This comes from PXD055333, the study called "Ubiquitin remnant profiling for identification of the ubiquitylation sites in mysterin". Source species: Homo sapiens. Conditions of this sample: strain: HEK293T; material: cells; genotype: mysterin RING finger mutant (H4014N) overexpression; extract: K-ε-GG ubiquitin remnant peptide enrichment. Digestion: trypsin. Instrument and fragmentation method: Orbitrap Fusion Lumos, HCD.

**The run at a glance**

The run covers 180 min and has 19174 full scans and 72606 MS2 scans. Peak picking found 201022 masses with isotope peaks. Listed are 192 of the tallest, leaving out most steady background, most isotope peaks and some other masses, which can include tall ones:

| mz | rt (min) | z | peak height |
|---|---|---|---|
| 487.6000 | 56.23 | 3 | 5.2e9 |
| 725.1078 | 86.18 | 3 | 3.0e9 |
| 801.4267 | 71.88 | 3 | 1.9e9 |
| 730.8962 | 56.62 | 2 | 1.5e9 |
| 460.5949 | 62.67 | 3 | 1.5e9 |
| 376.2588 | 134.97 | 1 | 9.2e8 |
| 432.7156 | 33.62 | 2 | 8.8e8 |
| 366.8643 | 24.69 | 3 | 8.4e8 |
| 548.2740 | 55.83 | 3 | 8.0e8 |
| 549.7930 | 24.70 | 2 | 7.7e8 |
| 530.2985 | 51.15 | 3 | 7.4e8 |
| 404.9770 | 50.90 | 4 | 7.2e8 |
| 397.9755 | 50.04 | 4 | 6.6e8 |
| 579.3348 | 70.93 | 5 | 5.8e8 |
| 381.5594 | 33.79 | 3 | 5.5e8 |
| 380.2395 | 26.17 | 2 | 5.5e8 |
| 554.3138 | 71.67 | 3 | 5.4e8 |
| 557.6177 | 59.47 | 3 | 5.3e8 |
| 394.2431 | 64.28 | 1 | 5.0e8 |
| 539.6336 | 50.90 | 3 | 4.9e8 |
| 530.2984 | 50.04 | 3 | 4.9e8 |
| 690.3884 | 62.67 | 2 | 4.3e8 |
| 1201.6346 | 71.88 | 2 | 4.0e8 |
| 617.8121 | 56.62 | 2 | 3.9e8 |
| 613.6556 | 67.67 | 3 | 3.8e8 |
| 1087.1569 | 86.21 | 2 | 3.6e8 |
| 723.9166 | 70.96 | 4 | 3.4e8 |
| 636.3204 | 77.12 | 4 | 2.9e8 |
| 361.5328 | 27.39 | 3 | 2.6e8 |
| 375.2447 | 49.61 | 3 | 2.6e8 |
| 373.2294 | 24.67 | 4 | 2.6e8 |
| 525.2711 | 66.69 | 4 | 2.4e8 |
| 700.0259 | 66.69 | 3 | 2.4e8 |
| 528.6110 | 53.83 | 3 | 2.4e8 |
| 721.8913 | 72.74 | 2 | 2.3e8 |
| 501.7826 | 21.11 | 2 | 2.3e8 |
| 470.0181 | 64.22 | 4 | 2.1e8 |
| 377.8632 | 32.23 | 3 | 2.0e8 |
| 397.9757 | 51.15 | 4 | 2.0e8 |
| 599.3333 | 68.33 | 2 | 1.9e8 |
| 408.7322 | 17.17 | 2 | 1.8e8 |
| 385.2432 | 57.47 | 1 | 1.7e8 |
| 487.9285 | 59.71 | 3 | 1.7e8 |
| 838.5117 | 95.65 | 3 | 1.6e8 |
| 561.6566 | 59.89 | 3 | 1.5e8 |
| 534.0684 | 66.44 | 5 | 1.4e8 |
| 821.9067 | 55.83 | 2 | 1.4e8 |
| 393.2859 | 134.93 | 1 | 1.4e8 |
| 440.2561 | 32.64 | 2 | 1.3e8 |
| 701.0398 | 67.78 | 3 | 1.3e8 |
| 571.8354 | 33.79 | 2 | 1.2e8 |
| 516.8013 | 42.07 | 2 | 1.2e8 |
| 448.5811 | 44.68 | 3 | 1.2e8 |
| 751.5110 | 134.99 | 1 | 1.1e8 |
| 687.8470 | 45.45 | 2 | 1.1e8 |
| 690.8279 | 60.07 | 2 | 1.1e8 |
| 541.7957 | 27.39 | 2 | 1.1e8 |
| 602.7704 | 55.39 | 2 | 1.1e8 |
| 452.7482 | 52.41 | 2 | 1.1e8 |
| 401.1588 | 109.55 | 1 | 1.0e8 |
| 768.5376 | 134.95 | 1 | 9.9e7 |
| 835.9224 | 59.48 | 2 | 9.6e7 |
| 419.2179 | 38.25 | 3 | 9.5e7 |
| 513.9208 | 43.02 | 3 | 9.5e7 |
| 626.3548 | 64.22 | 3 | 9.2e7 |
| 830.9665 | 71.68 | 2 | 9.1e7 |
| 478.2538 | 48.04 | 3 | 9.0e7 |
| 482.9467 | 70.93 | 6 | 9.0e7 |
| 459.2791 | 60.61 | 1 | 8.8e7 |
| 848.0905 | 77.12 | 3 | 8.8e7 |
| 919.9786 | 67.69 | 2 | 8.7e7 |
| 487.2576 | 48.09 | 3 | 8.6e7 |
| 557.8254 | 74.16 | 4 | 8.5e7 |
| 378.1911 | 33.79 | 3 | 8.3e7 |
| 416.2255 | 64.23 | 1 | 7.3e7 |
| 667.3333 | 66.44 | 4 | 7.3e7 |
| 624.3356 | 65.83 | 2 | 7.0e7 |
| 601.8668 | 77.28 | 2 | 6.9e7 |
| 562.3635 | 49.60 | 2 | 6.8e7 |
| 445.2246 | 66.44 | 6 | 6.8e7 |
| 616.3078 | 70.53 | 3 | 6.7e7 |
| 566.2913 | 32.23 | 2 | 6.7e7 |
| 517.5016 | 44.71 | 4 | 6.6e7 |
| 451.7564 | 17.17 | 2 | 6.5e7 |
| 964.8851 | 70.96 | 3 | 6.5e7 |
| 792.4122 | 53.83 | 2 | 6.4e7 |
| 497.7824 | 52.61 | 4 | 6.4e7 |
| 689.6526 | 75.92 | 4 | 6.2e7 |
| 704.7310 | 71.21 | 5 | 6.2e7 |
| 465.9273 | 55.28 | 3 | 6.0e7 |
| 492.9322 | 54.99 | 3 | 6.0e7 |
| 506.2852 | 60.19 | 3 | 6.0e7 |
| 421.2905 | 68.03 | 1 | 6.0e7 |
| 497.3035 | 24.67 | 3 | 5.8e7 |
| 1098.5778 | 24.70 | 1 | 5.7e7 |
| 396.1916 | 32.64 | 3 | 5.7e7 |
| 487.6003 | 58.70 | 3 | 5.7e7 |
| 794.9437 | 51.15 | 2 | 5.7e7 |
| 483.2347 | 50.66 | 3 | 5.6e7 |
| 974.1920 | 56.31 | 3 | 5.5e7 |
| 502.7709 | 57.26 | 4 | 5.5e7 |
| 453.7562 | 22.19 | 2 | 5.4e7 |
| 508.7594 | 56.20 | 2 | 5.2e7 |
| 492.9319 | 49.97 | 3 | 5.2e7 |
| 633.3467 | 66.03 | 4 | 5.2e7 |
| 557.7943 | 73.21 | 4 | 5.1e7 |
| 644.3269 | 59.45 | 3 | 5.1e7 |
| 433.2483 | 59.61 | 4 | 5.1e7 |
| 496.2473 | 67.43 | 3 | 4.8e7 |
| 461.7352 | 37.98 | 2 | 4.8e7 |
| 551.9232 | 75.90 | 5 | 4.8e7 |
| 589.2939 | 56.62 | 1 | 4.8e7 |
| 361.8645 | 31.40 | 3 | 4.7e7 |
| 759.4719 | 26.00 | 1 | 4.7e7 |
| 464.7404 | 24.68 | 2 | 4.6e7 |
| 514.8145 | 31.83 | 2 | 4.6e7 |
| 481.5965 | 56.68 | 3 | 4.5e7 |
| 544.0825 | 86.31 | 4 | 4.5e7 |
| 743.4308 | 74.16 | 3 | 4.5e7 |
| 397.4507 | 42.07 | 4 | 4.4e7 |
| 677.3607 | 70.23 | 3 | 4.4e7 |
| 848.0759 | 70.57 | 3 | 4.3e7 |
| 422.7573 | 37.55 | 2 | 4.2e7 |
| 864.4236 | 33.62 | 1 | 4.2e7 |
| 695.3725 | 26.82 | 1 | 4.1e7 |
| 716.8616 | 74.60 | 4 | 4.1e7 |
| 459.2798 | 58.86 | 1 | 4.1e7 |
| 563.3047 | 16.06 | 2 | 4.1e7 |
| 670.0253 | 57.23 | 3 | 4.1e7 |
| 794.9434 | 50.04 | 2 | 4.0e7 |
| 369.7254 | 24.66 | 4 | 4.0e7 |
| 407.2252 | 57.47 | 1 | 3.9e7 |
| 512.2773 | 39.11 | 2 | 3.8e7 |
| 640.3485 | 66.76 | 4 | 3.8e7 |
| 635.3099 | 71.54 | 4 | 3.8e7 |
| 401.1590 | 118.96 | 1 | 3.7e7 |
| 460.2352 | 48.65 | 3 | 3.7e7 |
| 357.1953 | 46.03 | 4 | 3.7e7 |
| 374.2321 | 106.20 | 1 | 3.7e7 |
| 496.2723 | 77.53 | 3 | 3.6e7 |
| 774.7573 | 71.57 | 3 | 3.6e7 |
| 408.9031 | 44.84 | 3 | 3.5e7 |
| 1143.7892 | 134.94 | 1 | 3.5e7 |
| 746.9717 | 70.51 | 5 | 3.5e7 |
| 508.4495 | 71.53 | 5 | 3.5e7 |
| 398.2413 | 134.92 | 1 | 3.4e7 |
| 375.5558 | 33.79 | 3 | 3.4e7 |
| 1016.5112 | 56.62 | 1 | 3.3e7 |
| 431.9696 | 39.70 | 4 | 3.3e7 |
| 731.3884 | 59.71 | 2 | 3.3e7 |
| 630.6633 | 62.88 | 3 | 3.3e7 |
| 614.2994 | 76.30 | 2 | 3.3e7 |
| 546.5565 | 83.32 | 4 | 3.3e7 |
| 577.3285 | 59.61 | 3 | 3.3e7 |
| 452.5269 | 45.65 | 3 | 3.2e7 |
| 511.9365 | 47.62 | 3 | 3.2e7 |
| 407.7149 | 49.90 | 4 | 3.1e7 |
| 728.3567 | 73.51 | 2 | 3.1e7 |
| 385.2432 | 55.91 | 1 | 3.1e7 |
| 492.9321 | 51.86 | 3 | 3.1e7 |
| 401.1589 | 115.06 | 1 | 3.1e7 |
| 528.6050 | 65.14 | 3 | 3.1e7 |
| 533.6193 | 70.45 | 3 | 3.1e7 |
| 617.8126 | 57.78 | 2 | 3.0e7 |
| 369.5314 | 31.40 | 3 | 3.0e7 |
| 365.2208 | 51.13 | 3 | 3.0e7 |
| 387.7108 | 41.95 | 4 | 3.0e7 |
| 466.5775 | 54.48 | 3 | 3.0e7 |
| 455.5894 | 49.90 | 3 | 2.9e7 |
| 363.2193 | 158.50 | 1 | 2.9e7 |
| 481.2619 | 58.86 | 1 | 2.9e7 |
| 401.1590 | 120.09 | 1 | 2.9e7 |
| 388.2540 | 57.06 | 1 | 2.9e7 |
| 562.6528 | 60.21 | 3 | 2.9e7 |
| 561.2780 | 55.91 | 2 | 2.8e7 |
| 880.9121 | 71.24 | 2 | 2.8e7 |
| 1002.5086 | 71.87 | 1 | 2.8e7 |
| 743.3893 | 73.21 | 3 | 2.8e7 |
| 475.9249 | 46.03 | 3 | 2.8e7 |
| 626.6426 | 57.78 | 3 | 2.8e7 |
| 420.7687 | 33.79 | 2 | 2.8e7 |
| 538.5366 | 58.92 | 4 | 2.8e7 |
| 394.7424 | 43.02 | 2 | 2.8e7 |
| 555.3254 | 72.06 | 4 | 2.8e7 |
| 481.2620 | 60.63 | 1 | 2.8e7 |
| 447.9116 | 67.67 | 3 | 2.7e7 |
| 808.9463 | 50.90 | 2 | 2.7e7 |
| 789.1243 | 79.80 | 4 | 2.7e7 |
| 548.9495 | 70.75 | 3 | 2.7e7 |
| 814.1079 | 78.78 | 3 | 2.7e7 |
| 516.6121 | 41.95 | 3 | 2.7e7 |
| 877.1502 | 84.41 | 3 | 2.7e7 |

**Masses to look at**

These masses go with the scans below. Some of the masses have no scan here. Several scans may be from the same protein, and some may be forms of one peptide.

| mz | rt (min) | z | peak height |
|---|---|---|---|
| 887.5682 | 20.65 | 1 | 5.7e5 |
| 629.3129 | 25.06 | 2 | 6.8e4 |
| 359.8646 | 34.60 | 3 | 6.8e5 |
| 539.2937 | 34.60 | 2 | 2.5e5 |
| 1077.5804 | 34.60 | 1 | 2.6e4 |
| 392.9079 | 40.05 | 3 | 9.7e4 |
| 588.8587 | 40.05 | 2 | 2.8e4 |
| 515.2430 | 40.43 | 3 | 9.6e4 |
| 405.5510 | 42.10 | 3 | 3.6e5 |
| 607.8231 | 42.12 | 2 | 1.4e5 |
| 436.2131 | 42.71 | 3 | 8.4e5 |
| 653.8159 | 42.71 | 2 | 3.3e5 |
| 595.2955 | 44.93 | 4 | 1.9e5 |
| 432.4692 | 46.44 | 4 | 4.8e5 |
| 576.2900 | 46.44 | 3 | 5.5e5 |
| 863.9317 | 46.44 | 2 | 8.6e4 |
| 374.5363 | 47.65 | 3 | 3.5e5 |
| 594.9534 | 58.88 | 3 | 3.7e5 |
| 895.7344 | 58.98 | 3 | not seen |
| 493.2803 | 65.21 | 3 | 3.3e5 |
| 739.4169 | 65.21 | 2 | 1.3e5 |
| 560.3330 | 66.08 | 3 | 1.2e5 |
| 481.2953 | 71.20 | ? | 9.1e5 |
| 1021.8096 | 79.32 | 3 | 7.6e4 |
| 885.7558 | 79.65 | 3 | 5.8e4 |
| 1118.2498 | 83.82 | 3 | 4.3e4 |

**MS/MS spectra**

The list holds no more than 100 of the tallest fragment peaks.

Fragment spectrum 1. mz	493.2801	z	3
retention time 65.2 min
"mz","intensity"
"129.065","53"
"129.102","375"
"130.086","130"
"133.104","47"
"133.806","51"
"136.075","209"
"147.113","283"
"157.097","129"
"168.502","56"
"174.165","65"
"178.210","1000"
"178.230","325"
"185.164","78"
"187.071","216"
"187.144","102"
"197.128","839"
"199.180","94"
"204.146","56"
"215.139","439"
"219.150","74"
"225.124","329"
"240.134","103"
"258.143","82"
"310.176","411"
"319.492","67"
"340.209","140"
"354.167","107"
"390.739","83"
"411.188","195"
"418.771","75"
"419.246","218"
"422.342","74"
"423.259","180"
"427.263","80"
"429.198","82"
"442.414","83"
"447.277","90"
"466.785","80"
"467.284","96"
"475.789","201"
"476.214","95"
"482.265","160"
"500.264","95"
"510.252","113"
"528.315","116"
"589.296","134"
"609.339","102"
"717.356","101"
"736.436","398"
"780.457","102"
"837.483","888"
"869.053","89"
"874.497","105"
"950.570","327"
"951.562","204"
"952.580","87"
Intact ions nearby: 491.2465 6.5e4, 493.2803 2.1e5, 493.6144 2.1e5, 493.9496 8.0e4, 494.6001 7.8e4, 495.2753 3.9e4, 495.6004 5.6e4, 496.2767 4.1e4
Peaks accounted for: 147.113 is y1 +K; 310.176 is y2 +Y; 423.259 is y3 +I; 736.436 is y5 +K(gg)A; 837.483 is y6 +T; 419.246 is y6 2+; 950.570 is y7 +I; 475.789 is y7 2+; 429.198 is b4; 129.102 is y1-H2O; 130.086 is y1-NH3; 466.785 is y7-H2O 2+; 225.124 is b2-H2O; 354.167 is b3-H2O; 411.188 is b4-H2O; 510.252 is b5-H2O; 215.139 is a2; 157.097 is int GV; 187.071 is int EG; 528.315 is int ITK(gg)A; 136.075 is imm. Y
Candidates, best first:
- ELEGVITK(gg)AIYK	99%
Protein: General vesicular transport factor p115 (USO1, O60763)

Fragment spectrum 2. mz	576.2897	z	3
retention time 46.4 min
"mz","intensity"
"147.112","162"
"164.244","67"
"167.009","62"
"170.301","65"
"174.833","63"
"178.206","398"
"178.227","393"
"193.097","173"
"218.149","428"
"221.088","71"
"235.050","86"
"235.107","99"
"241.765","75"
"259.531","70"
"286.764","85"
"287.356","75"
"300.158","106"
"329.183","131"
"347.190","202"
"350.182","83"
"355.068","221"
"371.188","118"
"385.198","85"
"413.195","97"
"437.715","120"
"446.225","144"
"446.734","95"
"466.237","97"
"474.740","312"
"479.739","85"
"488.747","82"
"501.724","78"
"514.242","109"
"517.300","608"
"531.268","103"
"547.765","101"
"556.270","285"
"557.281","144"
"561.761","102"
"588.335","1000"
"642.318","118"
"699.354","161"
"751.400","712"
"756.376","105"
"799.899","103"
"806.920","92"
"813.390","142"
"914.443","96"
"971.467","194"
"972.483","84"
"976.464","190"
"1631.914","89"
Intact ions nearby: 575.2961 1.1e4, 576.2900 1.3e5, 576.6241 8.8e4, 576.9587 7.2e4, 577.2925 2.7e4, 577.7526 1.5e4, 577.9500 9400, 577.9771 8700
Peaks accounted for: 147.112 is y1 +K; 218.149 is y2 +A; 347.190 is y3 +E; 517.300 is y5 +AV; 588.335 is y6 +A; 751.400 is y7 +Y; 971.467 is y9 +GY; 799.899 is y13 2+; 557.281 is y14 3+ +A; 413.195 is b4; 514.242 is b5 +T; 756.376 is b6 +K(gg); 813.390 is b7 +G; 976.464 is b8 +Y; 329.183 is y3-H2O; 479.739 is b8-H2O 2+; 561.761 is b9-NH3 2+; 385.198 is a4; 235.107 is int YA
Candidates, best first:
- GAFHTK(gg)GYYAAVEAK	99%
Protein: Superkiller complex protein 2 (SKIC2, Q15477)

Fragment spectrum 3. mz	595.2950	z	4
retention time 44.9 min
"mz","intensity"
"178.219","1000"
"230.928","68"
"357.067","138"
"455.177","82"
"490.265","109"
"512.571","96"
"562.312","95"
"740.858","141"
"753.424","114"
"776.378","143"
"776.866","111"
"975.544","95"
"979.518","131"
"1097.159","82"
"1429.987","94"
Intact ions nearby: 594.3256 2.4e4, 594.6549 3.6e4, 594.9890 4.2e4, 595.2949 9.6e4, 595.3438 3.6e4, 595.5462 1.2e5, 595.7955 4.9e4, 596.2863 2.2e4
Peaks accounted for: 753.424 is y6; 979.518 is y8 +PE; 490.265 is y8 2+; 740.858 is y12 2+; 776.378 is y13 2+ +A
Candidates, best first:
- LNQQK(gg)TAEEENPEHVEIQK	60%
- something unlisted	40%
Protein: U3 small nucleolar ribonucleoprotein protein MPP10 (MPHOSPH10, O00566), if the peptide is right

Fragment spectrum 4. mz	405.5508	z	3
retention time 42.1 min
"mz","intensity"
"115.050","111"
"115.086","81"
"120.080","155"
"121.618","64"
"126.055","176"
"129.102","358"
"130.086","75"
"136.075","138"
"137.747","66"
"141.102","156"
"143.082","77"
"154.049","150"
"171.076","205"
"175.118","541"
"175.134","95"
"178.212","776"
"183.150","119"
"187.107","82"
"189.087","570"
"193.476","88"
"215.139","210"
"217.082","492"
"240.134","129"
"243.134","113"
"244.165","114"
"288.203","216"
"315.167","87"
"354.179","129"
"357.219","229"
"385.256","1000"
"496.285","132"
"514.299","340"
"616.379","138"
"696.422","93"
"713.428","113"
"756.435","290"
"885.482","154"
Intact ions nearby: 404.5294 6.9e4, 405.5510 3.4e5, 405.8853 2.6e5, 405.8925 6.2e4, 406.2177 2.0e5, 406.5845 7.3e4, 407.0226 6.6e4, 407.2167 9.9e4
Peaks accounted for: 175.118 is y1 +R; 288.203 is y2 +L; 385.256 is y3 +P; 514.299 is y4 +E; 756.435 is y5 +K(gg); 885.482 is y6 +E; 217.082 is b2 +SE; 496.285 is y4-H2O; 189.087 is a2; 215.139 is int EL-CO; 243.134 is int EL
Candidates, best first:
- SELEK(gg)EPLR	99%
Protein: Pleckstrin homology domain-containing family A member 1 (PLEKHA1, Q9HB21)

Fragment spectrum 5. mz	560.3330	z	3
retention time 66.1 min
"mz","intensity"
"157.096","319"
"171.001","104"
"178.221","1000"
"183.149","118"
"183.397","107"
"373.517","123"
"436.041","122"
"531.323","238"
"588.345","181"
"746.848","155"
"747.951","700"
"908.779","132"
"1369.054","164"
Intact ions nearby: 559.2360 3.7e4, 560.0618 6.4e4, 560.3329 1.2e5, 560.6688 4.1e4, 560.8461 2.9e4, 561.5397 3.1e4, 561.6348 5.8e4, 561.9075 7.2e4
Peaks accounted for: 531.323 is y4; 588.345 is y5 +G; 747.951 is y12 2+; 157.096 is a2
Candidates, best first:
- SPPLEIK(gg)VLGDIKR	60%
- something unlisted	40%
Protein: Sphingomyelin synthase-related protein 1 (SAMD8, Q96LT4), if the peptide is right

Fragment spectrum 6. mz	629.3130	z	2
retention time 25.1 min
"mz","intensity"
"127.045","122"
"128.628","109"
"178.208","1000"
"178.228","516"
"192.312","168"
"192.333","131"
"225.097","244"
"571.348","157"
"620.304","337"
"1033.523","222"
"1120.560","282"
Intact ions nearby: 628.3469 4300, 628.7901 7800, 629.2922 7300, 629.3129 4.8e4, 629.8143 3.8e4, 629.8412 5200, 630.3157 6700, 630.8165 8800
Peaks accounted for: 1033.523 is y8; 1120.560 is y9 +S; 225.097 is b2 +HS; 620.304 is precursor-H2O 2+
Candidates, best first:
- HSLASTDEK(gg)R	60%
- something unlisted	40%
Protein: Prolow-density lipoprotein receptor-related protein 1 (LRP1, Q07954), if the peptide is right

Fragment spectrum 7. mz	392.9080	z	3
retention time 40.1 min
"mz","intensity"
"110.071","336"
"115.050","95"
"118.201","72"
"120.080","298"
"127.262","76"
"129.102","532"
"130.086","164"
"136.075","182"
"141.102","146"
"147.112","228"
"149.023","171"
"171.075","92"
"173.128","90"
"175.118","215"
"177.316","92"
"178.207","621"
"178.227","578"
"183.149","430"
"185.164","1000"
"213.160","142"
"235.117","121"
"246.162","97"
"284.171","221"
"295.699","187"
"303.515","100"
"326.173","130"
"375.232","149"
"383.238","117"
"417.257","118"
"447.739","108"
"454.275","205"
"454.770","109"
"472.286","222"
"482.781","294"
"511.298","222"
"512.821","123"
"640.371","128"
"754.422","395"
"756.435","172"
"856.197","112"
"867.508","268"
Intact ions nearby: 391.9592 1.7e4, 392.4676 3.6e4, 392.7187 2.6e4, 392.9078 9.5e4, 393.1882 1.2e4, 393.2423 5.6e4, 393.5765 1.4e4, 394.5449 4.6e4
Peaks accounted for: 147.112 is y1 +K; 284.171 is y2 +H; 383.238 is y3 +V; 754.422 is y5 +K(gg)E; 867.508 is y6 +L; 482.781 is y7 2+ +P; 213.160 is b2 +VI; 129.102 is y1-H2O; 130.086 is y1-NH3; 185.164 is a2; 110.071 is imm. H
Candidates, best first:
- VIPLK(gg)EVHK	99%
Protein: Pleckstrin homology domain-containing family A member 1 (PLEKHA1, Q9HB21)

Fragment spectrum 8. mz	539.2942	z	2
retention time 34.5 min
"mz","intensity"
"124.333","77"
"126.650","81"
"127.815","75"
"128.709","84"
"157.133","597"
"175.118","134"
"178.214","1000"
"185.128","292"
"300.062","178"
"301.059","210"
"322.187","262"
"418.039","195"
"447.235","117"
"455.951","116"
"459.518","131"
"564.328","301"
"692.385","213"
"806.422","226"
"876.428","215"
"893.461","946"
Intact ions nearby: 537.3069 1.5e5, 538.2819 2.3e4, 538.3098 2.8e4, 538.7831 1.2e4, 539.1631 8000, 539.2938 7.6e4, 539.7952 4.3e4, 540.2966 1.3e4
Peaks accounted for: 175.118 is y1 +R; 322.187 is y2 +F; 564.328 is y3 +K(gg); 692.385 is y4 +Q; 806.422 is y5 +N; 893.461 is y6 +S; 447.235 is y6 2+; 185.128 is b2 +AL; 876.428 is y6-NH3; 157.133 is a2
Candidates, best first:
- ALSNQK(gg)FR	99%
Protein: Superkiller complex protein 2 (SKIC2, Q15477)

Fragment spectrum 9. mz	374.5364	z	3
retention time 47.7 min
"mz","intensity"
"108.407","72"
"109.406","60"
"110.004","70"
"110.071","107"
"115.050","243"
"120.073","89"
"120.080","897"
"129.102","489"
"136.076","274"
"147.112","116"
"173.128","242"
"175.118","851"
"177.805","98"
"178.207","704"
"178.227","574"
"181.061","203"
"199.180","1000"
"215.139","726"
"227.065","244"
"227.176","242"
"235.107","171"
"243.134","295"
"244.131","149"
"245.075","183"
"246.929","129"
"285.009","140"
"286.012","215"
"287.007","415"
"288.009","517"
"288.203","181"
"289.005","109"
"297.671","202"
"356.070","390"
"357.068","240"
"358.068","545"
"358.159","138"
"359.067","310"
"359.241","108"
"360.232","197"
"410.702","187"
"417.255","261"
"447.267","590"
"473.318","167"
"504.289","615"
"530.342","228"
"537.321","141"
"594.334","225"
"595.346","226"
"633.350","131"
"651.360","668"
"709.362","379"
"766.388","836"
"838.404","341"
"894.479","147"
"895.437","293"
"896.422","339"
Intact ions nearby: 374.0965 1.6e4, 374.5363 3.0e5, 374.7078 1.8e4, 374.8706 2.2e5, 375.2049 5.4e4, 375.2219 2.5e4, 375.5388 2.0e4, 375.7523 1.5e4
Peaks accounted for: 175.118 is y1 +R; 417.255 is y2 +K(gg); 504.289 is y3 +S; 651.360 is y4 +F; 766.388 is y5 +D; 895.437 is y6 +E; 227.176 is b2 +IL; 244.131 is y3-NH3 2+; 633.350 is y4-H2O; 199.180 is a2; 358.159 is int LED; 120.080 is imm. F
Candidates, best first:
- ILEDFSK(gg)R	99%
Protein: Superkiller complex protein 2 (SKIC2, Q15477)

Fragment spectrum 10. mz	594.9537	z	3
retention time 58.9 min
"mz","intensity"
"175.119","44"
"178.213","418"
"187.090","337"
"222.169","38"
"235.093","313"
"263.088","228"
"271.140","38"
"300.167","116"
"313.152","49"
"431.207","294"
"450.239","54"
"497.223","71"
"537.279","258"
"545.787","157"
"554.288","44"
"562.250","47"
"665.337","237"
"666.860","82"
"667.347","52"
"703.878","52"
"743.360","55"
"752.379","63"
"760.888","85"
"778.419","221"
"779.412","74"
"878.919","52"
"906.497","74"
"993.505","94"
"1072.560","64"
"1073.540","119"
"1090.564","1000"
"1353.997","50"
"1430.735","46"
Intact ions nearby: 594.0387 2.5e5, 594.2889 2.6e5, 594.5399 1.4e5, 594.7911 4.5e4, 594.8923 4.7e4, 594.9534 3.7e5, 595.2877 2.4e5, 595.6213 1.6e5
Peaks accounted for: 175.119 is y1 +R; 450.239 is y3 +QF; 537.279 is y4 +S; 665.337 is y5 +Q; 778.419 is y6 +L; 993.505 is y8 +SQ; 1090.564 is y9 +P; 545.787 is y9 2+; 666.860 is y10 2+ +K(gg); 760.888 is y12 2+ +MG; 263.088 is b2 +MM; 1072.560 is y9-H2O; 1073.540 is y9-NH3; 752.379 is y12-NH3 2+; 235.093 is a2; 300.167 is int GK(gg); 313.152 is int PSQ; 431.207 is int MGK(gg); 562.250 is int MMGK(gg)
Candidates, best first:
- MMMGK(gg)PSQLQSQFR	99%
Protein: Superkiller complex protein 2 (SKIC2, Q15477)

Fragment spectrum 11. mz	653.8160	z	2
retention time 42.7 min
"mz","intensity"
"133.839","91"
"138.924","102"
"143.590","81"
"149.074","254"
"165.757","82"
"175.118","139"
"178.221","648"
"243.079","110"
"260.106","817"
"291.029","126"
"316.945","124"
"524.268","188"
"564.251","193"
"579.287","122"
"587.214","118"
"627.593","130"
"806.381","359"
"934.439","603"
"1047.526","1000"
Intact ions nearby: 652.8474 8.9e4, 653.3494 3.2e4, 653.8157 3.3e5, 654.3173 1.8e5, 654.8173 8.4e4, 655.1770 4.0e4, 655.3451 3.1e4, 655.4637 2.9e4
Peaks accounted for: 175.118 is y1 +R; 564.251 is y4 +EME; 806.381 is y5 +K(gg); 934.439 is y6 +Q; 1047.526 is y7 +I; 524.268 is y7 2+; 260.106 is b2 +MQ; 579.287 is y8-H2O 2+; 243.079 is b2-NH3
Candidates, best first:
- MQIQK(gg)EMER	99%
Protein: Superkiller complex protein 2 (SKIC2, Q15477)

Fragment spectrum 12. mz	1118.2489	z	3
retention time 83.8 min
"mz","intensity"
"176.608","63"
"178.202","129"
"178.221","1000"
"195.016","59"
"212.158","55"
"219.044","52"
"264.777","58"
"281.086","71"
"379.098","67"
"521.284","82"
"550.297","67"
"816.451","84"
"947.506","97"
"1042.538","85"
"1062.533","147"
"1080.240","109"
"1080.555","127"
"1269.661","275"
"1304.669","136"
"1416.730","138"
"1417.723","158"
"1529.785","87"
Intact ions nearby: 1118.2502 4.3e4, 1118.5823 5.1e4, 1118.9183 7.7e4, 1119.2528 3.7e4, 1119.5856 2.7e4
Peaks accounted for: 816.451 is y8; 947.506 is y9 +M; 1062.533 is y10 +D; 1304.669 is y11 +K(gg); 1417.723 is y12 +L; 1042.538 is y18 2+; 1416.730 is y26 2+; 1080.555 is y30 3+; 521.284 is b5; 1269.661 is b13
Candidates, best first:
- LAQAHPAGPPTLDPVNDLQLK(gg)DMSVVEGGLR	60%
- something unlisted	40%
Protein: Superkiller complex protein 2 (SKIC2, Q15477), if the peptide is right

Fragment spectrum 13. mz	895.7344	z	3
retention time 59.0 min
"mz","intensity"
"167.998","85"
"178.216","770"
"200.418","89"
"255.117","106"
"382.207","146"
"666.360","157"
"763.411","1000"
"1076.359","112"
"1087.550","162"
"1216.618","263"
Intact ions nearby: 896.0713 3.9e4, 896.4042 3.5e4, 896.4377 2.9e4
Peaks accounted for: 666.360 is b6; 763.411 is b7 +P; 382.207 is b7 2+
Candidates, best first:
- IHTGEKPYEC(cam)DEC(cam)GK(gg)AFITC(cam)R	60%
- something unlisted	40%
Protein: Zinc finger protein 62 homolog (ZFP62, Q8NB50), if the peptide is right

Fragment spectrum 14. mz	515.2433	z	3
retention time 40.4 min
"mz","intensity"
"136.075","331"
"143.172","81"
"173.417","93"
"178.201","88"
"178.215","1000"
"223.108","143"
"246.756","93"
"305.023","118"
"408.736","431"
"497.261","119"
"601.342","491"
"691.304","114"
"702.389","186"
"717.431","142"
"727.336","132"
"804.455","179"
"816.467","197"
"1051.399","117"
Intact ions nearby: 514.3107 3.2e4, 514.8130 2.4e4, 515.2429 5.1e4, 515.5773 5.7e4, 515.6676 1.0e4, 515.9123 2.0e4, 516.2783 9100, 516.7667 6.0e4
Peaks accounted for: nothing assigned
Candidates, best first: not identified

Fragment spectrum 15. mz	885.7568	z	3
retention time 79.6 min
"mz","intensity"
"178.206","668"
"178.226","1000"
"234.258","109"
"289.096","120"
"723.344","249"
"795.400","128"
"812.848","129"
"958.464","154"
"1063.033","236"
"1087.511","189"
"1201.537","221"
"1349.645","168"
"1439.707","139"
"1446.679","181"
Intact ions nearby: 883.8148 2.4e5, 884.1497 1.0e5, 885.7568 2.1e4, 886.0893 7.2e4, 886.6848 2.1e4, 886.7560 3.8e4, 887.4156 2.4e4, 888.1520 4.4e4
Peaks accounted for: 795.400 is y6; 958.464 is y7 +Y; 1087.511 is y8 +E; 1201.537 is y9 +N; 723.344 is y11 2+ +PF; 1063.033 is y17 2+
Candidates, best first:
- LEQC(cam)PLQLNNPFNEYSK(gg)FDGK	80%
- LEQC(cam)PLQLNNPFNEYSKFDGK(gg)	10%
Protein: Target of rapamycin complex 2 subunit MAPKAP1 (MAPKAP1, Q9BPZ7)

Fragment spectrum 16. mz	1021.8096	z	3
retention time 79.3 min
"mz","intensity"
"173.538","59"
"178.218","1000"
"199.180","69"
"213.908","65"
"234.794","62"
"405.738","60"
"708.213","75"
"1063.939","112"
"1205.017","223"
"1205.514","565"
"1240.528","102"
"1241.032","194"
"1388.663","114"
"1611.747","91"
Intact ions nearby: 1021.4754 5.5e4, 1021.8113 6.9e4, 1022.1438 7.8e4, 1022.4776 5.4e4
Peaks accounted for: 1388.663 is y12; 1063.939 is y18 2+; 1205.017 is y21 2+ +PGQ; 1240.528 is y22 2+ +A; 199.180 is a2; 1205.514 is y21 2+ isotope; 1241.032 is y22 2+ isotope
Candidates, best first:
- LLLGWAPGQPFSSC(cam)C(cam)PDTGK(gg)TQDEGAR with an M+1 precursor	60%
- something unlisted	40%
Protein: 2-(3-amino-3-carboxypropyl)histidine synthase subunit 2 (DPH2, Q9BQC3), if the peptide is right

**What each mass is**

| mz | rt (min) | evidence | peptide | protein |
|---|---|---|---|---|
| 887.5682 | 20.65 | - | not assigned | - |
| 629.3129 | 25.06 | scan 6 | HSLASTDEK(gg)R (uncertain) | LRP1, if the peptide is right |
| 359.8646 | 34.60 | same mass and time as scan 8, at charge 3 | ALSNQK(gg)FR | SKIC2 |
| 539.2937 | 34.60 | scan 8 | ALSNQK(gg)FR | SKIC2 |
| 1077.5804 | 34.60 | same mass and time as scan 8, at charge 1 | ALSNQK(gg)FR | SKIC2 |
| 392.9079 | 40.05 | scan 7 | VIPLK(gg)EVHK | PLEKHA1 |
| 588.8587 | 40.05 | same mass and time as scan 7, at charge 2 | VIPLK(gg)EVHK | PLEKHA1 |
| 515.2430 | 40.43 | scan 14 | not assigned | - |
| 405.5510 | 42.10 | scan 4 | SELEK(gg)EPLR | PLEKHA1 |
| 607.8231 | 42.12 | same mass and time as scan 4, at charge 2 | SELEK(gg)EPLR | PLEKHA1 |
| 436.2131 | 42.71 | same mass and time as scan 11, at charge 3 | MQIQK(gg)EMER | SKIC2 |
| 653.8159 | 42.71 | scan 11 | MQIQK(gg)EMER | SKIC2 |
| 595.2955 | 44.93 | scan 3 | LNQQK(gg)TAEEENPEHVEIQK (uncertain) | MPHOSPH10, if the peptide is right |
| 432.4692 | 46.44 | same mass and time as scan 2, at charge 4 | GAFHTK(gg)GYYAAVEAK | SKIC2 |
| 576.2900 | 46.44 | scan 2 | GAFHTK(gg)GYYAAVEAK | SKIC2 |
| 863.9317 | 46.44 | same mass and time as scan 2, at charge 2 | GAFHTK(gg)GYYAAVEAK | SKIC2 |
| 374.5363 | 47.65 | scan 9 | ILEDFSK(gg)R | SKIC2 |
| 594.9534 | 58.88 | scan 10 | MMMGK(gg)PSQLQSQFR | SKIC2 |
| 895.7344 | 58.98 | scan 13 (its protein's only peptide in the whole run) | IHTGEKPYEC(cam)DEC(cam)GK(gg)AFITC(cam)R (uncertain) | ZFP62, if the peptide is right (rests on one peptide) |
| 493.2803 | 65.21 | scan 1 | ELEGVITK(gg)AIYK | USO1 |
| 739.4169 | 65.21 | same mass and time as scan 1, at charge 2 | ELEGVITK(gg)AIYK | USO1 |
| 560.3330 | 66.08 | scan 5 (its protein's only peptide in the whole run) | SPPLEIK(gg)VLGDIKR (uncertain) | SAMD8, if the peptide is right (rests on one peptide) |
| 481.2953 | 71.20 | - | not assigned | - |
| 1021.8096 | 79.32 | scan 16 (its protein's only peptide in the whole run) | LLLGWAPGQPFSSC(cam)C(cam)PDTGK(gg)TQDEGAR with an M+1 precursor (uncertain) | DPH2, if the peptide is right (rests on one peptide) |
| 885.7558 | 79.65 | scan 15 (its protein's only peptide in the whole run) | LEQC(cam)PLQLNNPFNEYSK(gg)FDGK (site uncertain) | MAPKAP1 (rests on one peptide) |
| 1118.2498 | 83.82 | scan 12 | LAQAHPAGPPTLDPVNDLQLK(gg)DMSVVEGGLR (uncertain) | SKIC2, if the peptide is right |

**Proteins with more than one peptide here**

- Scans 2, 8, 9, 10 and 11: 5 peptides of Superkiller complex protein 2 (SKIC2, Q15477). These scans cover residues 364-371, 511-525, 732-745, 940-947 and 1031-1039 of its 1246 residues. Scan 12 may belong here too.
- Scans 4 and 7: 2 peptides of Pleckstrin homology domain-containing family A member 1 (PLEKHA1, Q9HB21). These scans cover residues 225-242 of its 404 residues.